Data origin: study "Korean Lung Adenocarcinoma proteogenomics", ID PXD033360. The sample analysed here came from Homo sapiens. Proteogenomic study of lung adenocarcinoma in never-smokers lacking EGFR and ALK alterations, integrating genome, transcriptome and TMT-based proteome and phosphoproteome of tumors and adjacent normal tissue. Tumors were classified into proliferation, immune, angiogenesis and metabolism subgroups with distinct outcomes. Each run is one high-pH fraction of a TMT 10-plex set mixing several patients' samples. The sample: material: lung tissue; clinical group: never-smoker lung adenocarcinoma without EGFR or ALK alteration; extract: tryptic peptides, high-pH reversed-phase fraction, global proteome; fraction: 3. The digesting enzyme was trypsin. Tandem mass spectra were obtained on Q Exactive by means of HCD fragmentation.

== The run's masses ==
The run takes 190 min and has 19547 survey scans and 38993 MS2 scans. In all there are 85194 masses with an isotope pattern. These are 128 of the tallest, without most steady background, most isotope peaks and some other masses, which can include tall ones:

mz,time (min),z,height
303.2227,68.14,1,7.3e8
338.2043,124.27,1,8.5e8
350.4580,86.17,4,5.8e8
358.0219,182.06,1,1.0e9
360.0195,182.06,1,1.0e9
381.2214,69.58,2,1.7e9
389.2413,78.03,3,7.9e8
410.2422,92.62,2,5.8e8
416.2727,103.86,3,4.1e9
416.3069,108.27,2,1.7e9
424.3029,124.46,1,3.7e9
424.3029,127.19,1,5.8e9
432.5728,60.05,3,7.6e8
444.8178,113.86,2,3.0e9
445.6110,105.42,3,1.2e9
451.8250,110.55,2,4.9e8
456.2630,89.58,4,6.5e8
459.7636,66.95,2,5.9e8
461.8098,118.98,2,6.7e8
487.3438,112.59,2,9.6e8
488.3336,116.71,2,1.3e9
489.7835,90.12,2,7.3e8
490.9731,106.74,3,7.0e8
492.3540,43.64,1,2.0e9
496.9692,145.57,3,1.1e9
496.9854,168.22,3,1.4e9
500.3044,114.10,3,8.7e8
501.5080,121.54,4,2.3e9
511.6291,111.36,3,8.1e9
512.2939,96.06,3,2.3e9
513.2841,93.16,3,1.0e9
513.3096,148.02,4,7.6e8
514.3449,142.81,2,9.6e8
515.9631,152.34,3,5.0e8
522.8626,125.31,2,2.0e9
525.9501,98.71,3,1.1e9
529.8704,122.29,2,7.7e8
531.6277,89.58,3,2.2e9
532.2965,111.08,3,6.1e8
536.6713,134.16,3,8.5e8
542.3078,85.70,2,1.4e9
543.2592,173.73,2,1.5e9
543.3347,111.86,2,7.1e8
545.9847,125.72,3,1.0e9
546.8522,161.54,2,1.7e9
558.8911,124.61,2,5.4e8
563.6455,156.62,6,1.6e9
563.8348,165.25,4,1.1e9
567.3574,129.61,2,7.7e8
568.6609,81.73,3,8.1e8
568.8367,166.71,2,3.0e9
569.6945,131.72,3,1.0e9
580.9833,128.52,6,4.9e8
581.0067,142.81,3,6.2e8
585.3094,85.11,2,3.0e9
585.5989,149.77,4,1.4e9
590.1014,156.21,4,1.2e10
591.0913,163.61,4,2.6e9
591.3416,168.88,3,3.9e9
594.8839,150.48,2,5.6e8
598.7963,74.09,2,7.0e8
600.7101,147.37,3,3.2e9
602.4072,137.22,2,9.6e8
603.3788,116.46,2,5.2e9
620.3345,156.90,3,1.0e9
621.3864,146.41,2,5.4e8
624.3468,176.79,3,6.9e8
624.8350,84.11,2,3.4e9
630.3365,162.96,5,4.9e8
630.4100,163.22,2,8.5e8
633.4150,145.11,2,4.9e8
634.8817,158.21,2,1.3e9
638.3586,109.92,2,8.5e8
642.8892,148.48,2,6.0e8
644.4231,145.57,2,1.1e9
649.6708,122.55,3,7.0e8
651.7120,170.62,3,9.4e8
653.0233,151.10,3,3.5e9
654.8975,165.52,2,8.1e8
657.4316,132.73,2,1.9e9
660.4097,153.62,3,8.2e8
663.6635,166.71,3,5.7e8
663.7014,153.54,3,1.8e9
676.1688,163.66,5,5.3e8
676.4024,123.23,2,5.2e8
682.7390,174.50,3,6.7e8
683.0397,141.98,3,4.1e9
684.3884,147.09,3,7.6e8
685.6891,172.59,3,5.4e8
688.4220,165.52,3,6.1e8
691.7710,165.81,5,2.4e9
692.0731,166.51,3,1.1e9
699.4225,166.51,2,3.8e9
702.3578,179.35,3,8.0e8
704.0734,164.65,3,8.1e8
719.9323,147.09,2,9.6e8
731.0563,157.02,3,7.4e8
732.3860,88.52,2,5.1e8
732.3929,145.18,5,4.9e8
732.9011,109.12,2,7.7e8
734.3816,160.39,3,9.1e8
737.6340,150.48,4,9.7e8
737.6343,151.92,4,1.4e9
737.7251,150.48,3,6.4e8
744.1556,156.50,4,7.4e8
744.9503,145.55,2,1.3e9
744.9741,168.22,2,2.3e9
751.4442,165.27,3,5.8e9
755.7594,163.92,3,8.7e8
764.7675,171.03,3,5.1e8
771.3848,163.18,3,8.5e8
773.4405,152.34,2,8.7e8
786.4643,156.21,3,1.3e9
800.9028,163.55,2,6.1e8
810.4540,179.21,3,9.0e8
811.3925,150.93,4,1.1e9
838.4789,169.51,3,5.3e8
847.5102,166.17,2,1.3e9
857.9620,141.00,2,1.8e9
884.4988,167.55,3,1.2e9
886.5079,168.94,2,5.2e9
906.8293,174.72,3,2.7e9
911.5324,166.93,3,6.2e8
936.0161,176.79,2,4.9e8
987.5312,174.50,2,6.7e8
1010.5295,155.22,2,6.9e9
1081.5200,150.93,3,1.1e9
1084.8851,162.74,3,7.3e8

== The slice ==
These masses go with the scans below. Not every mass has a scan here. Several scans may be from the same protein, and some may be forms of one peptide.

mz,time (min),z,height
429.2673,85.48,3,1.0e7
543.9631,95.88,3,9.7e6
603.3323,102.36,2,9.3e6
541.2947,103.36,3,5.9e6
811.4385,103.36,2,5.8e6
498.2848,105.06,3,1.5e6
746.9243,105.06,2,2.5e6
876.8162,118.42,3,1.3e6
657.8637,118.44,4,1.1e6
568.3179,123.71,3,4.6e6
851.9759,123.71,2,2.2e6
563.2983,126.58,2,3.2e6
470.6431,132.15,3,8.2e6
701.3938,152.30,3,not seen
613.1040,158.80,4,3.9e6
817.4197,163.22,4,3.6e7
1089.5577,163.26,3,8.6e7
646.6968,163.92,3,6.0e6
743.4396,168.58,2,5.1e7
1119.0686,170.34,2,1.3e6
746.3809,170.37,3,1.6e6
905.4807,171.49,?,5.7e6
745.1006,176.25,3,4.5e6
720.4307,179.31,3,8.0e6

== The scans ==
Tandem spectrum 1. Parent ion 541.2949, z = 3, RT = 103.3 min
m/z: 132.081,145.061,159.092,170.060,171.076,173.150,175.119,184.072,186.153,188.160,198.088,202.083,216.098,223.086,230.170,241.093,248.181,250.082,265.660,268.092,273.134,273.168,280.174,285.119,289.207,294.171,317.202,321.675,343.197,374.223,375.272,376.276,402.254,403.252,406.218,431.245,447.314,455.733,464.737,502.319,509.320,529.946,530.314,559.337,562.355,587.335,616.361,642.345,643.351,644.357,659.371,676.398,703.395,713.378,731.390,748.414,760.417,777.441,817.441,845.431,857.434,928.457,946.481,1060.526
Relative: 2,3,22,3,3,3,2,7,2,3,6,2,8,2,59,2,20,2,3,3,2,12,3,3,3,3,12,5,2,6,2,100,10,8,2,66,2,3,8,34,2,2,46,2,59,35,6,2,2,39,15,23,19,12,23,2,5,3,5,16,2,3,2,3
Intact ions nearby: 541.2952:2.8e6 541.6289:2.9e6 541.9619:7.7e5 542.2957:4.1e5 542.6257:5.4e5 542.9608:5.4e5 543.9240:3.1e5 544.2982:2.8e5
Peak assignments: y1 376.276 | y2 562.355 | y3 676.398 | y4 777.441 | b1 317.202 | b2 374.223 | b3 431.245 | b4 530.314 | b5 587.335 | b6 644.357 | b7 731.390 | b8 845.431 | b9 946.481 | b10 1060.526 | y2-17^2 273.168 | y3-17 659.371 | y4-17 760.417 | b7-18 713.378 | a1 289.207 | a3 403.252 | a4 502.319 | a5 559.337 | a6 616.361 | a7 703.395 | a8 817.441 | int(GS) 145.061 | int(SN-18) 184.072 | int(NT-18) 198.088 | int(SN) 202.083 | int(NT) 216.098 | Imm-W 159.092 | intact tag 230.170
Top candidate: [+229.1629]-SGGVGGSNTNWK[+229.1629] 0.99
Source protein: Replication protein A 70 kDa DNA-binding subunit (RPA1, P27694)

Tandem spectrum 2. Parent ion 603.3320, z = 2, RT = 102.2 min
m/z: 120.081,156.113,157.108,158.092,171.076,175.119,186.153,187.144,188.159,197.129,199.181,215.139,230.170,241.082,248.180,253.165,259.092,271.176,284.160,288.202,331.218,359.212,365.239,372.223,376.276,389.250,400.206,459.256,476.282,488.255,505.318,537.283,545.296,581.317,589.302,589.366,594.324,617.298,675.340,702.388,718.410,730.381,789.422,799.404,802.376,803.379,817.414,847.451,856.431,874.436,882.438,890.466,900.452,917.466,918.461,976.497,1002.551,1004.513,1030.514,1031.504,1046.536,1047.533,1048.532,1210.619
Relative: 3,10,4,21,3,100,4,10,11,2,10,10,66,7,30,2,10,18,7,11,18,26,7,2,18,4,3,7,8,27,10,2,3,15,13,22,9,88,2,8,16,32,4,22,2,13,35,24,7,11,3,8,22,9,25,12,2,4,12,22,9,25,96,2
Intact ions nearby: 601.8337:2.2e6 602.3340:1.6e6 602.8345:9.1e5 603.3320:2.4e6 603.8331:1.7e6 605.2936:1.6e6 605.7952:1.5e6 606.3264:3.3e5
Peak assignments: y1 175.119 | y2 288.202 | y3 389.250 | y4 476.282 | y5 589.366 | y6 718.410 | y7 847.451 | b1 359.212 | b2 488.255 | b3 617.298 | b4 730.381 | b5 817.414 | b6 918.461 | y1-18 157.108 | y1-17 158.092 | y2-17 271.176 | y3-17 372.223 | y4-17 459.256 | b5-18 799.404 | b6-18 900.452 | a1 331.218 | a3 589.302 | a4 702.388 | a5 789.422 | a6 890.466 | prec-18^2 594.324 | int(TL-28) 187.144 | int(TL-18) 197.129 | int(TL) 215.139 | int(EE-18) 241.082 | int(EE) 259.092 | intact tag 230.170
Top candidate: [+229.1629]-EEEISTLR 0.99
Source protein: Keratin, type I cytoskeletal 19 (KRT19, P08727) (or a close relative)

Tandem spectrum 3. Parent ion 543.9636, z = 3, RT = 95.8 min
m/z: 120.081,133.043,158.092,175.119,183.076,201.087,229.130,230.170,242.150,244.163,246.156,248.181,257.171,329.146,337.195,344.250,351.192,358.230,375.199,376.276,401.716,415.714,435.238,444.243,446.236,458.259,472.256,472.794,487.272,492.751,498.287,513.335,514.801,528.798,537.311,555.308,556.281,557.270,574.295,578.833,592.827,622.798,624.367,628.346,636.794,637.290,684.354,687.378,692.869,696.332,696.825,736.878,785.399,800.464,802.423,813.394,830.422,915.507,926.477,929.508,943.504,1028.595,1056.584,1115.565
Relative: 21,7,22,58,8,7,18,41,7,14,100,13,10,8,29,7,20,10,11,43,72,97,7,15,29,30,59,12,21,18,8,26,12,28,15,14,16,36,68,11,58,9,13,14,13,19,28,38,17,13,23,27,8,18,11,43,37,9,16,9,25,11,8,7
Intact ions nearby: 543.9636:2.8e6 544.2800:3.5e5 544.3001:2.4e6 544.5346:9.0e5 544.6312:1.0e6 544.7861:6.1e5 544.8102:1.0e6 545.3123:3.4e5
Peak assignments: y1 175.119 | y2 246.156 | y3 375.199 | y4 446.236 | y5 574.295 | y6 687.378 | y7 800.464 | y8 929.508 | y10 1115.565 | b4^2 351.192 | b5 830.422 | b5^2 415.714 | b6 943.504 | b6^2 472.256 | b7 1056.584 | b7^2 528.798 | b8^2 592.827 | b9^2 628.346 | b10^2 692.869 | y1-17 158.092 | y2-17 229.130 | y5-18 556.281 | y5-17 557.270 | b2-17 498.287 | b3-17 555.308 | b4-17 684.354 | b5-17 813.394 | b6-17 926.477 | a5 802.423 | a6 915.507 | a7 1028.595 | int(AE-18) 183.076 | int(AE) 201.087 | int(IQ) 242.150 | int(QAE) 329.146 | intact tag 230.170
Top candidate: [+229.1629]-REGEELIQAEAR 0.99
Source protein: Cytochrome P450 2S1 (CYP2S1, Q96SQ9)

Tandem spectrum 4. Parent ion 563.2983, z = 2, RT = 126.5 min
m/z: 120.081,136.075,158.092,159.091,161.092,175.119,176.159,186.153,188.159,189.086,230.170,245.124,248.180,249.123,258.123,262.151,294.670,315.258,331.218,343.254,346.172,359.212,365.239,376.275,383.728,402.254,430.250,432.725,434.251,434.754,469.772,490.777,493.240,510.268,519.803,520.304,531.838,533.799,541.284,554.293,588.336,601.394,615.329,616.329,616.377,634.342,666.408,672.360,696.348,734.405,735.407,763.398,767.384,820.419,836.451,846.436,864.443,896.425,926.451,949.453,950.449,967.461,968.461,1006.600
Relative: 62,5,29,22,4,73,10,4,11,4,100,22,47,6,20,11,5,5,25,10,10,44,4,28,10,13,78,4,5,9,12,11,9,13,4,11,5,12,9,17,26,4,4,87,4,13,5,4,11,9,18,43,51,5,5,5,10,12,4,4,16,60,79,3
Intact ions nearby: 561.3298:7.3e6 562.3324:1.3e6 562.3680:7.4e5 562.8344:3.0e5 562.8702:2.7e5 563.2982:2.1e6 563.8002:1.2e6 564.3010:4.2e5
Peak assignments: y1 175.119 | y2 262.151 | y4 510.268 | y5 696.348 | y6 767.384 | b1 359.212 | b2 430.250 | b3 616.329 | b4 763.398 | b5 864.443 | y1-17 158.092 | y2-17 245.124 | y3-17 346.172 | y4-17 493.240 | b5-18 846.436 | a1 331.218 | a2 402.254 | a3 588.336 | a4 735.407 | a5 836.451 | prec-18^2 554.293 | int(TS-28) 161.092 | int(TS) 189.086 | int(FT) 249.123 | int(AW) 258.123 | Imm-F 120.081 | Imm-W 159.091 | intact tag 230.170
Top candidate: [+229.1629]-EAWFTSR 0.99
Source protein: Keratin, type I cytoskeletal 19 (KRT19, P08727) (or a close relative)

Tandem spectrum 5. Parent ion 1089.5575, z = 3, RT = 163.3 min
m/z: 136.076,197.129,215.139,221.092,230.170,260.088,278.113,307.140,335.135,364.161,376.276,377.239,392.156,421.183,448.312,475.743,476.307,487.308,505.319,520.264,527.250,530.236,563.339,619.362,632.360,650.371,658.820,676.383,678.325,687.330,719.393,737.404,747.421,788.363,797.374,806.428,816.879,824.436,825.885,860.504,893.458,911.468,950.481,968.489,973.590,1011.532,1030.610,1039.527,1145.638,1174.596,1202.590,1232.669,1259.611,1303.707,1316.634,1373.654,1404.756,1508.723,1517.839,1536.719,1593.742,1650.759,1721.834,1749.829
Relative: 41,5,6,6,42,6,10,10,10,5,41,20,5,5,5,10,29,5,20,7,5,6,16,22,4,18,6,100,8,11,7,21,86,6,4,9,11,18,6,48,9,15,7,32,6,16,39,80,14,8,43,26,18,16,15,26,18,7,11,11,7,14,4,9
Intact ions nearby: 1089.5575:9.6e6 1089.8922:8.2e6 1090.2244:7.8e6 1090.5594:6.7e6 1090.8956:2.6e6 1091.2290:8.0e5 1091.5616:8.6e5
Peak assignments: y1 376.276 | y2 505.319 | y3 619.362 | y4 676.383 | y5 747.421 | y6 860.504 | y7 973.590 | y8 1030.610 | y9 1145.638 | y10 1232.669 | y11 1303.707 | y12 1404.756 | y13 1517.839 | b1 377.239 | b2 476.307 | b3 563.339 | b4 650.371 | b5 737.404 | b6 824.436 | b7 911.468 | b8 968.489 | b9 1039.527 | b10 1202.590 | b11 1259.611 | b12 1316.634 | b13 1373.654 | b14 1536.719 | b15 1593.742 | b16 1650.759 | b17 1749.829 | y2-18 487.308 | b4-18 632.360 | b5-18 719.393 | b6-18 806.428 | b7-18 893.458 | b8-18 950.481 | a2 448.312 | a9 1011.532 | a10 1174.596 | a14 1508.723 | a17 1721.834 | int(LT-18) 197.129 | int(LT) 215.139 | int(YG) 221.092 | int(SDG) 260.088 | int(YGG) 278.113 | int(YGGG) 335.135 | Imm-Y 136.076 | intact tag 230.170
Top candidate: [+229.1629]-FVSSSSSGAYGGGYGGVLTASDGLLAGNEK[+229.1629] 0.99
Source protein: Keratin, type I cytoskeletal 19 (KRT19, P08727) (or a close relative)

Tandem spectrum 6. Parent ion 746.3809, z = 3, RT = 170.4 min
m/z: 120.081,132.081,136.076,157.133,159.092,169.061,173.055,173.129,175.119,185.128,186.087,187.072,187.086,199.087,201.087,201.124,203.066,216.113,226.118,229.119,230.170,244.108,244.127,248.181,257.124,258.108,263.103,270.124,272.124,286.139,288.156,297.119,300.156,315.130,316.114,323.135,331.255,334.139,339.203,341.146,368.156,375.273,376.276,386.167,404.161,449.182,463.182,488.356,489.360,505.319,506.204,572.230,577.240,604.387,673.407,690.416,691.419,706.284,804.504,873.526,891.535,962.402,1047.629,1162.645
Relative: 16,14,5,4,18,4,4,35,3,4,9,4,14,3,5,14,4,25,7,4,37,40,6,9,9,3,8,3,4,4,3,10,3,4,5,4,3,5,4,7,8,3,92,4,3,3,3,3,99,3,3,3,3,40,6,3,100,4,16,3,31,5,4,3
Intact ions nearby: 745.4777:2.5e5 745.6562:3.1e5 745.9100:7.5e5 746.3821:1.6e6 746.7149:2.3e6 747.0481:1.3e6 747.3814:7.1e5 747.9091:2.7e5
Peak assignments: y1 376.276 | y2 489.360 | y3 604.387 | y4 691.419 | y5 804.504 | y6 891.535 | y8 1047.629 | y9 1162.645 | b2 244.108 | b4 506.204 | b5 577.240 | b6 706.284 | b9 962.402 | y4-18 673.407 | y6-18 873.526 | a2 216.113 | int(AL-28) 157.133 | int(DG) 173.055 | int(SI-28) 173.129 | int(AL) 185.128 | int(GQ) 186.087 | int(DA) 187.072 | int(AE) 201.087 | int(SI) 201.124 | int(SD) 203.066 | int(GVS-18) 226.118 | int(LD) 229.119 | int(GVS) 244.127 | int(GQA) 257.124 | int(AEG) 258.108 | int(FD) 263.103 | int(DGV) 272.124 | int(LDG) 286.139 | int(SIS) 288.156 | int(EGQ-18) 297.119 | int(ALD) 300.156 | int(EGQ) 315.130 | int(DAE) 316.114 | int(FDA) 334.139 | int(AEGQ) 386.167 | int(WFD) 449.182 | int(FDAE) 463.182 | Imm-F 120.081 | Imm-W 159.092 | intact tag 230.170
Top candidate: GWFDAEGQALDGVSISDLK[+229.1629] 0.99
Source protein: Replication protein A 70 kDa DNA-binding subunit (RPA1, P27694)

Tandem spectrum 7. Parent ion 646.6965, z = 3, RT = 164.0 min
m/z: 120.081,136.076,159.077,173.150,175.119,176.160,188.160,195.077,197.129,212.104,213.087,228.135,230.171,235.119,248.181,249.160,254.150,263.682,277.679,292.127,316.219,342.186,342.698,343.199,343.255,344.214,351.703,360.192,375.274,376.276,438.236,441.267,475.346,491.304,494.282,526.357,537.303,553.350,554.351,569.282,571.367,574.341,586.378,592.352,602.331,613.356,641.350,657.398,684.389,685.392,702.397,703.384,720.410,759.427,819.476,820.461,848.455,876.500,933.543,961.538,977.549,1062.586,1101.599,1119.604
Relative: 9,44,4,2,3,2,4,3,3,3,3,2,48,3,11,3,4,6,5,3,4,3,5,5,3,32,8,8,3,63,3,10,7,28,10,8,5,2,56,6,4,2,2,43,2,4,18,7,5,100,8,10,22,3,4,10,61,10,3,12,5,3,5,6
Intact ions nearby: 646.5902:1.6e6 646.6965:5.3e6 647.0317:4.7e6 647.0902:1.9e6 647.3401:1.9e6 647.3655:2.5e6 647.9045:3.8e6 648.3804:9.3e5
Peak assignments: y1 376.276 | y2 491.304 | y3 592.352 | y4 720.410 | y5 819.476 | y6 876.500 | y7 977.549 | b1 344.214 | b2 441.267 | b3 554.351 | b4 685.392 | b5 848.455 | b6 961.538 | b7 1062.586 | b8 1119.604 | y3-18 574.341 | y4-18 702.397 | y4-17 703.384 | y4-18^2 351.703 | y8-17^2 537.303 | b8-18 1101.599 | a1 316.219 | a3 526.357 | a4 657.398 | a5 820.461 | a6 933.543 | int(TG) 159.077 | int(VQ) 228.135 | int(PLM) 342.186 | Imm-Y 136.076 | intact tag 230.171
Top candidate: [+229.1629]-NPLMYLTGVQTDK[+229.1629] 0.99
Source protein: Integrin alpha-2 (ITGA2, P17301)

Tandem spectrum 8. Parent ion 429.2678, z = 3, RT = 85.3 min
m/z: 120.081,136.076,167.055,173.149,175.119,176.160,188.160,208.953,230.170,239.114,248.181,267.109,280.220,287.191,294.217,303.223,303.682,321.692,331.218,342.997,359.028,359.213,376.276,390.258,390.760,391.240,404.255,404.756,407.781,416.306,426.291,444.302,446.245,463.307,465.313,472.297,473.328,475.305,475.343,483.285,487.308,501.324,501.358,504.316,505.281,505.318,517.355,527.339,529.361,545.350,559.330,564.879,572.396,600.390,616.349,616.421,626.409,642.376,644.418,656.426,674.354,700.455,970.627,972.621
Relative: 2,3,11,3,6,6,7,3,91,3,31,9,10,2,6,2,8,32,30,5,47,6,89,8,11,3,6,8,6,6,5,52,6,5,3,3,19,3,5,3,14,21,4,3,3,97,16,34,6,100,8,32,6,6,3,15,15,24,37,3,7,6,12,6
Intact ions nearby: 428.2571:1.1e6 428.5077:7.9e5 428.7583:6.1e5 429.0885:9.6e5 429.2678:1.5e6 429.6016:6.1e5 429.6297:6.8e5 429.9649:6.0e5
Peak assignments: y1 376.276 | y2 505.318 | y3 642.376 | y3^2 321.692 | b1 331.218 | b2 444.302 | b3 545.350 | b4 644.418 | b5^2 391.240 | y2-18 487.308 | b2-18 426.291 | b3-18 527.339 | b4-18 626.409 | a1 303.223 | a2 416.306 | a3 517.355 | a4 616.421 | int(HE-28) 239.114 | int(HE) 267.109 | intact tag 230.170
Top candidate: [+229.1629]-TLTVHEK[+229.1629] 0.99
Source protein: WD40 repeat-containing protein SMU1 (SMU1, Q2TAY7)

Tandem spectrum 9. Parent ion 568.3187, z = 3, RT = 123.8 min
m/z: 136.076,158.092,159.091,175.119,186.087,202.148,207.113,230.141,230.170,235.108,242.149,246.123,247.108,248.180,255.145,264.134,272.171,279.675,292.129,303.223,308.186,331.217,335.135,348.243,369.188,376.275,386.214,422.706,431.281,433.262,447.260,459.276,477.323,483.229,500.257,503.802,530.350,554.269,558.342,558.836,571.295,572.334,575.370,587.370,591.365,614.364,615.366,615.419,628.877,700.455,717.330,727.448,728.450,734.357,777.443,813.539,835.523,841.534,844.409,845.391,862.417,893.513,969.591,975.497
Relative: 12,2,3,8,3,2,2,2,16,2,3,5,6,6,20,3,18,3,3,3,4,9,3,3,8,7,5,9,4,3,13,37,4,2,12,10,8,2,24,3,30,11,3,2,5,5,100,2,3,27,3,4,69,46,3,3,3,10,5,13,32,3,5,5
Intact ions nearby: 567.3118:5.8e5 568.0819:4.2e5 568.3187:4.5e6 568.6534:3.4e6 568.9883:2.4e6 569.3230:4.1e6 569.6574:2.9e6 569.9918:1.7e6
Peak assignments: y1 175.119 | y2 272.171 | y3 386.214 | y4 500.257 | y5 571.295 | y6 734.357 | y7 862.417 | y8 975.497 | b1 331.217 | b2 459.276 | b3 558.342 | b4 615.366 | b5 728.450 | b6 841.534 | b7 969.591 | y1-17 158.092 | y2-17 255.145 | y3-17 369.188 | y4-17 483.229 | y5-17 554.269 | y6-17 717.330 | y7-17 845.391 | a1 303.223 | a2 431.281 | a3 530.350 | a4 587.370 | a5 700.455 | a6 813.539 | int(AN) 186.087 | int(YA-28) 207.113 | int(YA) 235.108 | int(IQ) 242.149 | int(QY-28) 264.134 | int(QY) 292.129 | Imm-Y 136.076 | intact tag 230.170
Top candidate: [+229.1629]-TQVGLIQYANNPR 0.99
Source protein: Integrin alpha-2 (ITGA2, P17301)

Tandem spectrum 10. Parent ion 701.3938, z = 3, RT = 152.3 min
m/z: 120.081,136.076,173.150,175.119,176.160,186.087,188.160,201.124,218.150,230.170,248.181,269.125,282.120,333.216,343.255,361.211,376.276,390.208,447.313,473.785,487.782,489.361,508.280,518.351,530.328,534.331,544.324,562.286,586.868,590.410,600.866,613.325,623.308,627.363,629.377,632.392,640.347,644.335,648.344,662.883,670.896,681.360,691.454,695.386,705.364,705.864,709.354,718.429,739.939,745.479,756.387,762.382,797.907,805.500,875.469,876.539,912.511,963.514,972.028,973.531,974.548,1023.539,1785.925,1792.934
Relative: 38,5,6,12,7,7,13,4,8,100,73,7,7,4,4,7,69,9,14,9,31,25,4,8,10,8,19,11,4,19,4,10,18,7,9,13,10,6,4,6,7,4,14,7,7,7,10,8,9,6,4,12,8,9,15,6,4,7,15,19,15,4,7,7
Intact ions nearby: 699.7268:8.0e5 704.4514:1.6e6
Peak assignments: y1 376.276 | y2 489.361 | y3 590.410 | y4 691.454 | y5 805.500 | y6 876.539 | b1 361.211 | b2 508.280 | b3 623.308 | b4^2 390.208 | b9^2 648.344 | b10^2 705.364 | b4-17 762.382 | b5-17 875.469 | b12-17^2 797.907 | a1 333.216 | Imm-F 120.081 | intact tag 230.170 | b10^2 13C 705.864
Top candidate: [+229.1629]-MFDRIFGQANTTLK[+229.1629] selected as M+2 0.98
Source protein: Long-chain-fatty-acid--CoA ligase 1 (ACSL1, P33121)

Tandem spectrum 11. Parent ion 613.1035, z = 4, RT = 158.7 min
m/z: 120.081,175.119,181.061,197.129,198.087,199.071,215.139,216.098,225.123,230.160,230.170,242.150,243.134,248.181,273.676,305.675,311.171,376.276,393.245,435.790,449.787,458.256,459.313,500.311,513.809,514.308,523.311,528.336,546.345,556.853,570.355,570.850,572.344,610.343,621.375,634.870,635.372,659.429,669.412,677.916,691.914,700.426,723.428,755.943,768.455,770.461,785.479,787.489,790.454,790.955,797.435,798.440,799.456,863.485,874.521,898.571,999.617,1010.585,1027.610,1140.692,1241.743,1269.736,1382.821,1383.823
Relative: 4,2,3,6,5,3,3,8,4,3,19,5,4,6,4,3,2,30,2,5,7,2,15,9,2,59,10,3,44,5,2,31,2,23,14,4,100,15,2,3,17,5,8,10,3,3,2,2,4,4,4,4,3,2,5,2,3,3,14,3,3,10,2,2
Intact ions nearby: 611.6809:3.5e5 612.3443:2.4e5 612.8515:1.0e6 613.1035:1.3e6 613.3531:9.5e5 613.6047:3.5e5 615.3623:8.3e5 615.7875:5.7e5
Peak assignments: y1 376.276 | y2 523.311 | y3 610.343 | y3^2 305.675 | y4 723.428 | b5 785.479 | b5^2 393.245 | b6 898.571 | b6^2 449.787 | b7 1027.610 | b7^2 514.308 | b8 1140.692 | b8^2 570.850 | b9 1269.736 | b9^2 635.372 | b10 1382.821 | b10^2 691.914 | b11^2 755.943 | b12^2 799.456 | b13^2 863.485 | y2-64 459.313 | y3-64 546.345 | y3-64^2 273.676 | y4-64 659.429 | y5-64 787.489 | y6-64 874.521 | b5-17 768.455 | b7-17 1010.585 | b12-18^2 790.454 | a7 999.617 | a9 1241.743 | int(TL-18) 197.129 | int(QS-18) 198.087 | int(TL) 215.139 | int(QS) 216.098 | int(LE-18) 225.123 | int(LQ) 242.150 | int(LE) 243.134 | intact tag 230.170 | b12-18^2 13C 790.955 | b10 13C 1383.823
Top candidate: [+229.1629]-RTLQGLEIELQSQLSM[+15.9949]K[+229.1629] selected as M+1 0.80 or [+229.1629]-RTIQGLEIELQSQLSM[+15.9949]K[+229.1629] selected as M+1 0.15
Source protein: Keratin, type I cytoskeletal 19 (KRT19, P08727) (or a close relative)

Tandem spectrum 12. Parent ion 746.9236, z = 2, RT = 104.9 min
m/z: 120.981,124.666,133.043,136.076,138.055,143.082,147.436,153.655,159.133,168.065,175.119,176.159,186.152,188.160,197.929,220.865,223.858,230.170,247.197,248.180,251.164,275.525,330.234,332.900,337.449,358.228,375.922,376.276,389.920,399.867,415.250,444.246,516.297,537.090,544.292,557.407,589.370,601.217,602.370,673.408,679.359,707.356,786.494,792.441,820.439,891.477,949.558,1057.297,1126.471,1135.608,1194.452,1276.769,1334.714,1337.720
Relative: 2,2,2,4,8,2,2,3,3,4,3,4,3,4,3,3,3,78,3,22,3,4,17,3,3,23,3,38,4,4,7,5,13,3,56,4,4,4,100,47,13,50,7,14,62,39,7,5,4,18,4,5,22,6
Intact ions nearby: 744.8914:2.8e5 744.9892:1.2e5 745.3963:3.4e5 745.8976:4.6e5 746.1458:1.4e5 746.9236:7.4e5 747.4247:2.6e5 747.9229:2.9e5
Peak assignments: y1 376.276 | y3 602.370 | y4 673.408 | y5 786.494 | y6 949.558 | y8 1135.608 | b1 358.228 | b2 415.250 | b3 544.292 | b4 707.356 | b5 820.439 | b6 891.477 | a1 330.234 | a3 516.297 | a4 679.359 | a5 792.441 | Imm-Y 136.076 | intact tag 230.170
Top candidate: [+229.1629]-QGEYIAPEK[+229.1629] 0.99
Source protein: Long-chain-fatty-acid--CoA ligase 1 (ACSL1, P33121) (or a close relative)

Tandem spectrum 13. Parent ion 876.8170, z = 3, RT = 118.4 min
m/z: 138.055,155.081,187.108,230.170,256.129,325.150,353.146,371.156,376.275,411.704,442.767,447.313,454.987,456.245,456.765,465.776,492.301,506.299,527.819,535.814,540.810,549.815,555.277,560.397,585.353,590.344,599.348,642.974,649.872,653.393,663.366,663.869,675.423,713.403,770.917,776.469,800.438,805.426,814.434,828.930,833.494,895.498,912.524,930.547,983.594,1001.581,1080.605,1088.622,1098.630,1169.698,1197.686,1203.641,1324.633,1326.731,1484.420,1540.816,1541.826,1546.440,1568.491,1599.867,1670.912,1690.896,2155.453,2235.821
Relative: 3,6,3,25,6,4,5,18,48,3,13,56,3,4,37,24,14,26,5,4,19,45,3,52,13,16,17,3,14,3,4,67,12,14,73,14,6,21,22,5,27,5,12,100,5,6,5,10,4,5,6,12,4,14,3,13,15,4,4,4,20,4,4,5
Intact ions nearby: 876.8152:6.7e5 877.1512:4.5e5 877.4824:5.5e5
Peak assignments: y1 376.275 | y2 447.313 | y3 560.397 | y4 675.423 | y5 776.469 | y6 833.494 | y7 930.547 | y7^2 465.776 | y8 1001.581 | y9 1088.622 | y10 1203.641 | b7 912.524 | b7^2 456.765 | b8^2 506.299 | b9 1098.630 | b9^2 549.815 | b10 1197.686 | b10^2 599.348 | b11 1326.731 | b11^2 663.869 | b12^2 713.403 | b13 1540.816 | b13^2 770.917 | b14^2 814.434 | b4-17 653.393 | b7-17 895.498 | b9-18 1080.605 | b9-18^2 540.810 | b10-18^2 590.344 | b14-18^2 805.426 | a10 1169.698 | int(PG) 155.081 | int(VS) 187.108 | int(SAP) 256.129 | int(DSAP) 371.156 | int(PGTDLA) 555.277 | intact tag 230.170 | b13 13C 1541.826
Top candidate: [+229.1629]-RGQVGGQVSVEVDSAPGTDLAK[+229.1629] 0.99
Source protein: Keratin, type I cytoskeletal 19 (KRT19, P08727) (or a close relative)

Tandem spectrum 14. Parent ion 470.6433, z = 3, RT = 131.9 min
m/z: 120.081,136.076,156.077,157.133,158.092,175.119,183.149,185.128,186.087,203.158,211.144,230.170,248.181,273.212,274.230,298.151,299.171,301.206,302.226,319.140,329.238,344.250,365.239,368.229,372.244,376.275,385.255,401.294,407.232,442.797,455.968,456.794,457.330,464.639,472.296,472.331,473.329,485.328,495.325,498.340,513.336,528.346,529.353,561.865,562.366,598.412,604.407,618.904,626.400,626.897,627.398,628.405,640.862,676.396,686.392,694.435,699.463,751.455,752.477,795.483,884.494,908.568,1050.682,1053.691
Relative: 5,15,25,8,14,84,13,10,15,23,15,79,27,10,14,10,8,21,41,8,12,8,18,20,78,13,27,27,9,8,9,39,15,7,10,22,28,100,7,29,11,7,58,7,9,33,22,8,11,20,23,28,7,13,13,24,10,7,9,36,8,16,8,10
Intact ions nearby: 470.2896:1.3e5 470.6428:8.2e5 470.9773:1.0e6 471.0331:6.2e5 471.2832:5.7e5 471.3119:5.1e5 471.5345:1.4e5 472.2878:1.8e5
Peak assignments: y1 175.119 | y3 385.255 | y4 498.340 | b1 301.206 | b2 372.244 | b3 485.328 | b4 598.412 | b5 699.463 | b7^2 456.794 | b8^2 513.336 | b9^2 561.865 | y1-17 158.092 | y3-17 368.229 | y6-17 694.435 | y7-17 795.483 | y8-17 908.568 | a1 273.212 | a2 344.250 | a3 457.330 | prec-18^3 464.639 | int(AL-28) 157.133 | int(LP-28) 183.149 | int(AL) 185.128 | int(LP) 211.144 | intact tag 230.170
Top candidate: [+229.1629]-AALLTGRLPIR 0.99
Source protein: N-acetylgalactosamine-6-sulfatase (GALNS, P34059)

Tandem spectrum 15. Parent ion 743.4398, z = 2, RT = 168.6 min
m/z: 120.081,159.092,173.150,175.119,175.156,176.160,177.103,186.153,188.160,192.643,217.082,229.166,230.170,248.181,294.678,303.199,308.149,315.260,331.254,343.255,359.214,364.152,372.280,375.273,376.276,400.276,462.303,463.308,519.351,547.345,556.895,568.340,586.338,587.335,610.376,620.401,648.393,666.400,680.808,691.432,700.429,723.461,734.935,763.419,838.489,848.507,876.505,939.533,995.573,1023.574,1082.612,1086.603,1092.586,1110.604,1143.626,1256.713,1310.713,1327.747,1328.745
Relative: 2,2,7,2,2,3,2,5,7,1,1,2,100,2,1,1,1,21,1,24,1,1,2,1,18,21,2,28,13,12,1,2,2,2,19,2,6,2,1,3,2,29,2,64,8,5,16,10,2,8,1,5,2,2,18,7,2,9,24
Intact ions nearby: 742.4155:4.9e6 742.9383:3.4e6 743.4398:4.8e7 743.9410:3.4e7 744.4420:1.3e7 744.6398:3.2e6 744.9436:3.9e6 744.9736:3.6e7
Peak assignments: y1 376.276 | y2 463.308 | y3 610.376 | y4 723.461 | y5 838.489 | y6 939.533 | y7 1086.603 | y8 1143.626 | b1 343.255 | b2 400.276 | b3 547.345 | b4 648.393 | b5 763.419 | b6 876.505 | b7 1023.574 | b8 1110.604 | b8-18 1092.586 | a1 315.260 | a2 372.280 | a3 519.351 | a4 620.401 | a6 848.507 | a7 995.573 | a8 1082.612 | int(TD) 217.082 | int(FTD) 364.152 | Imm-F 120.081 | intact tag 230.170
Top candidate: [+229.1629]-LGFTDLFSK[+229.1629] 0.99
Source protein: Kallistatin (SERPINA4, P29622)

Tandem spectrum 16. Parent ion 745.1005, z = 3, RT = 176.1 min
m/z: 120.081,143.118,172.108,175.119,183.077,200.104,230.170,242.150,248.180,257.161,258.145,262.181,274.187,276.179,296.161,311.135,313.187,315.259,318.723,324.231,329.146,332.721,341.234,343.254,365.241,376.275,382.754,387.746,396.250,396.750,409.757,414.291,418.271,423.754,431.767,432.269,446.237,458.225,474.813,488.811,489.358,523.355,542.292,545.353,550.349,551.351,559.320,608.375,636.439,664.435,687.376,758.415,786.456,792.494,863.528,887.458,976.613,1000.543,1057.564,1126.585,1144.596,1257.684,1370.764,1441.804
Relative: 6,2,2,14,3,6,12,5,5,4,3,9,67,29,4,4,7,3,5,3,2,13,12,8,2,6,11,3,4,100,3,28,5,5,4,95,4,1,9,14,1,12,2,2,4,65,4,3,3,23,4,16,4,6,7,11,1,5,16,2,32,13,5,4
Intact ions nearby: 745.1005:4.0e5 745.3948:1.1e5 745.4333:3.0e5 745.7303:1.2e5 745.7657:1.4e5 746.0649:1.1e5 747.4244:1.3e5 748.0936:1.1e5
Peak assignments: y1 175.119 | y2 274.187 | y4 446.237 | y5 559.320 | y6 687.376 | y7 758.415 | y8 887.458 | y9 1000.543 | y10 1057.564 | y11 1144.596 | y12 1257.684 | y13 1370.764 | y14 1441.804 | b1 343.254 | b2 414.291 | b3 551.351 | b3^2 276.179 | b4 664.435 | b4^2 332.721 | b5 792.494 | b5^2 396.750 | b6 863.528 | b6^2 432.269 | b7 976.613 | b7^2 488.811 | b8^2 545.353 | y2-17 257.161 | y5-17 542.292 | y11-18 1126.585 | b5-18^2 387.746 | b6-17^2 423.754 | b10-18^2 608.375 | a1 315.259 | a3 523.355 | a4 636.439 | int(QA-28) 172.108 | int(QA) 200.104 | int(IQ) 242.150 | int(ISG) 258.145 | int(EAQ-18) 311.135 | int(IQA) 313.187 | int(EAQ) 329.146 | intact tag 230.170
Top candidate: [+229.1629]-LAHIQALISGIEAQLGDVR 0.99
Source protein: Keratin, type I cytoskeletal 19 (KRT19, P08727) (or a close relative)

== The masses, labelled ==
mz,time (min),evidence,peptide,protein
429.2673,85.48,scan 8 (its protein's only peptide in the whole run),[+229.1629]-TLTVHEK[+229.1629],SMU1 (rests on one peptide)
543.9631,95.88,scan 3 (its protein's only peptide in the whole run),[+229.1629]-REGEELIQAEAR,CYP2S1 (rests on one peptide)
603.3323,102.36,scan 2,[+229.1629]-EEEISTLR,KRT19 (or a close relative)
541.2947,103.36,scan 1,[+229.1629]-SGGVGGSNTNWK[+229.1629],RPA1
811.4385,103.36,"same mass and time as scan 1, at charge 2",[+229.1629]-SGGVGGSNTNWK[+229.1629],RPA1
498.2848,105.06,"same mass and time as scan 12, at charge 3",[+229.1629]-QGEYIAPEK[+229.1629],ACSL1 (or a close relative)
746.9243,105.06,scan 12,[+229.1629]-QGEYIAPEK[+229.1629],ACSL1 (or a close relative)
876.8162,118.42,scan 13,[+229.1629]-RGQVGGQVSVEVDSAPGTDLAK[+229.1629],KRT19 (or a close relative)
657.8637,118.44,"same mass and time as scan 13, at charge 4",[+229.1629]-RGQVGGQVSVEVDSAPGTDLAK[+229.1629],KRT19 (or a close relative)
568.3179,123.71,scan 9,[+229.1629]-TQVGLIQYANNPR,ITGA2
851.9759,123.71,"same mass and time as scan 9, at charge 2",[+229.1629]-TQVGLIQYANNPR,ITGA2
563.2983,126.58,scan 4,[+229.1629]-EAWFTSR,KRT19 (or a close relative)
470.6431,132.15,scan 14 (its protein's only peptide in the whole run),[+229.1629]-AALLTGRLPIR,GALNS (rests on one peptide)
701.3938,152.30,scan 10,[+229.1629]-MFDRIFGQANTTLK[+229.1629] selected as M+2,ACSL1
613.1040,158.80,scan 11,[+229.1629]-RTLQGLEIELQSQLSM[+15.9949]K[+229.1629] selected as M+1 (I or L uncertain),KRT19 (or a close relative)
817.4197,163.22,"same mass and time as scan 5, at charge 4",[+229.1629]-FVSSSSSGAYGGGYGGVLTASDGLLAGNEK[+229.1629],KRT19 (or a close relative)
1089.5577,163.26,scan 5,[+229.1629]-FVSSSSSGAYGGGYGGVLTASDGLLAGNEK[+229.1629],KRT19 (or a close relative)
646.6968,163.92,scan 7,[+229.1629]-NPLMYLTGVQTDK[+229.1629],ITGA2
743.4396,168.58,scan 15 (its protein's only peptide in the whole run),[+229.1629]-LGFTDLFSK[+229.1629],SERPINA4 (rests on one peptide)
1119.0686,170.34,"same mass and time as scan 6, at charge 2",GWFDAEGQALDGVSISDLK[+229.1629],RPA1
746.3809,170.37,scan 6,GWFDAEGQALDGVSISDLK[+229.1629],RPA1
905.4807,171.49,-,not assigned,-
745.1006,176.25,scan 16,[+229.1629]-LAHIQALISGIEAQLGDVR,KRT19 (or a close relative)
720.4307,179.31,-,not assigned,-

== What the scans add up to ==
- Scans 1 and 6: 2 peptides of Replication protein A 70 kDa DNA-binding subunit (RPA1, P27694). These scans cover residues 413-443 of its 616 residues.
- Scans 2, 4, 5, 11, 13 and 16: 6 peptides of Keratin, type I cytoskeletal 19 (KRT19, P08727). These scans cover residues 52-81, 219-247, 268-274, 301-317 and 335-353 of its 400 residues. 1 of the peptides could also come from a close relative.
- Scans 7 and 9: 2 peptides of Integrin alpha-2 (ITGA2, P17301). These scans cover residues 209-221 and 1001-1013 of its 1181 residues.
- Scans 10 and 12: 2 peptides of Long-chain-fatty-acid--CoA ligase 1 (ACSL1, P33121). These scans cover residues 373-386 and 564-572 of its 698 residues. 1 of the peptides could also come from a close relative.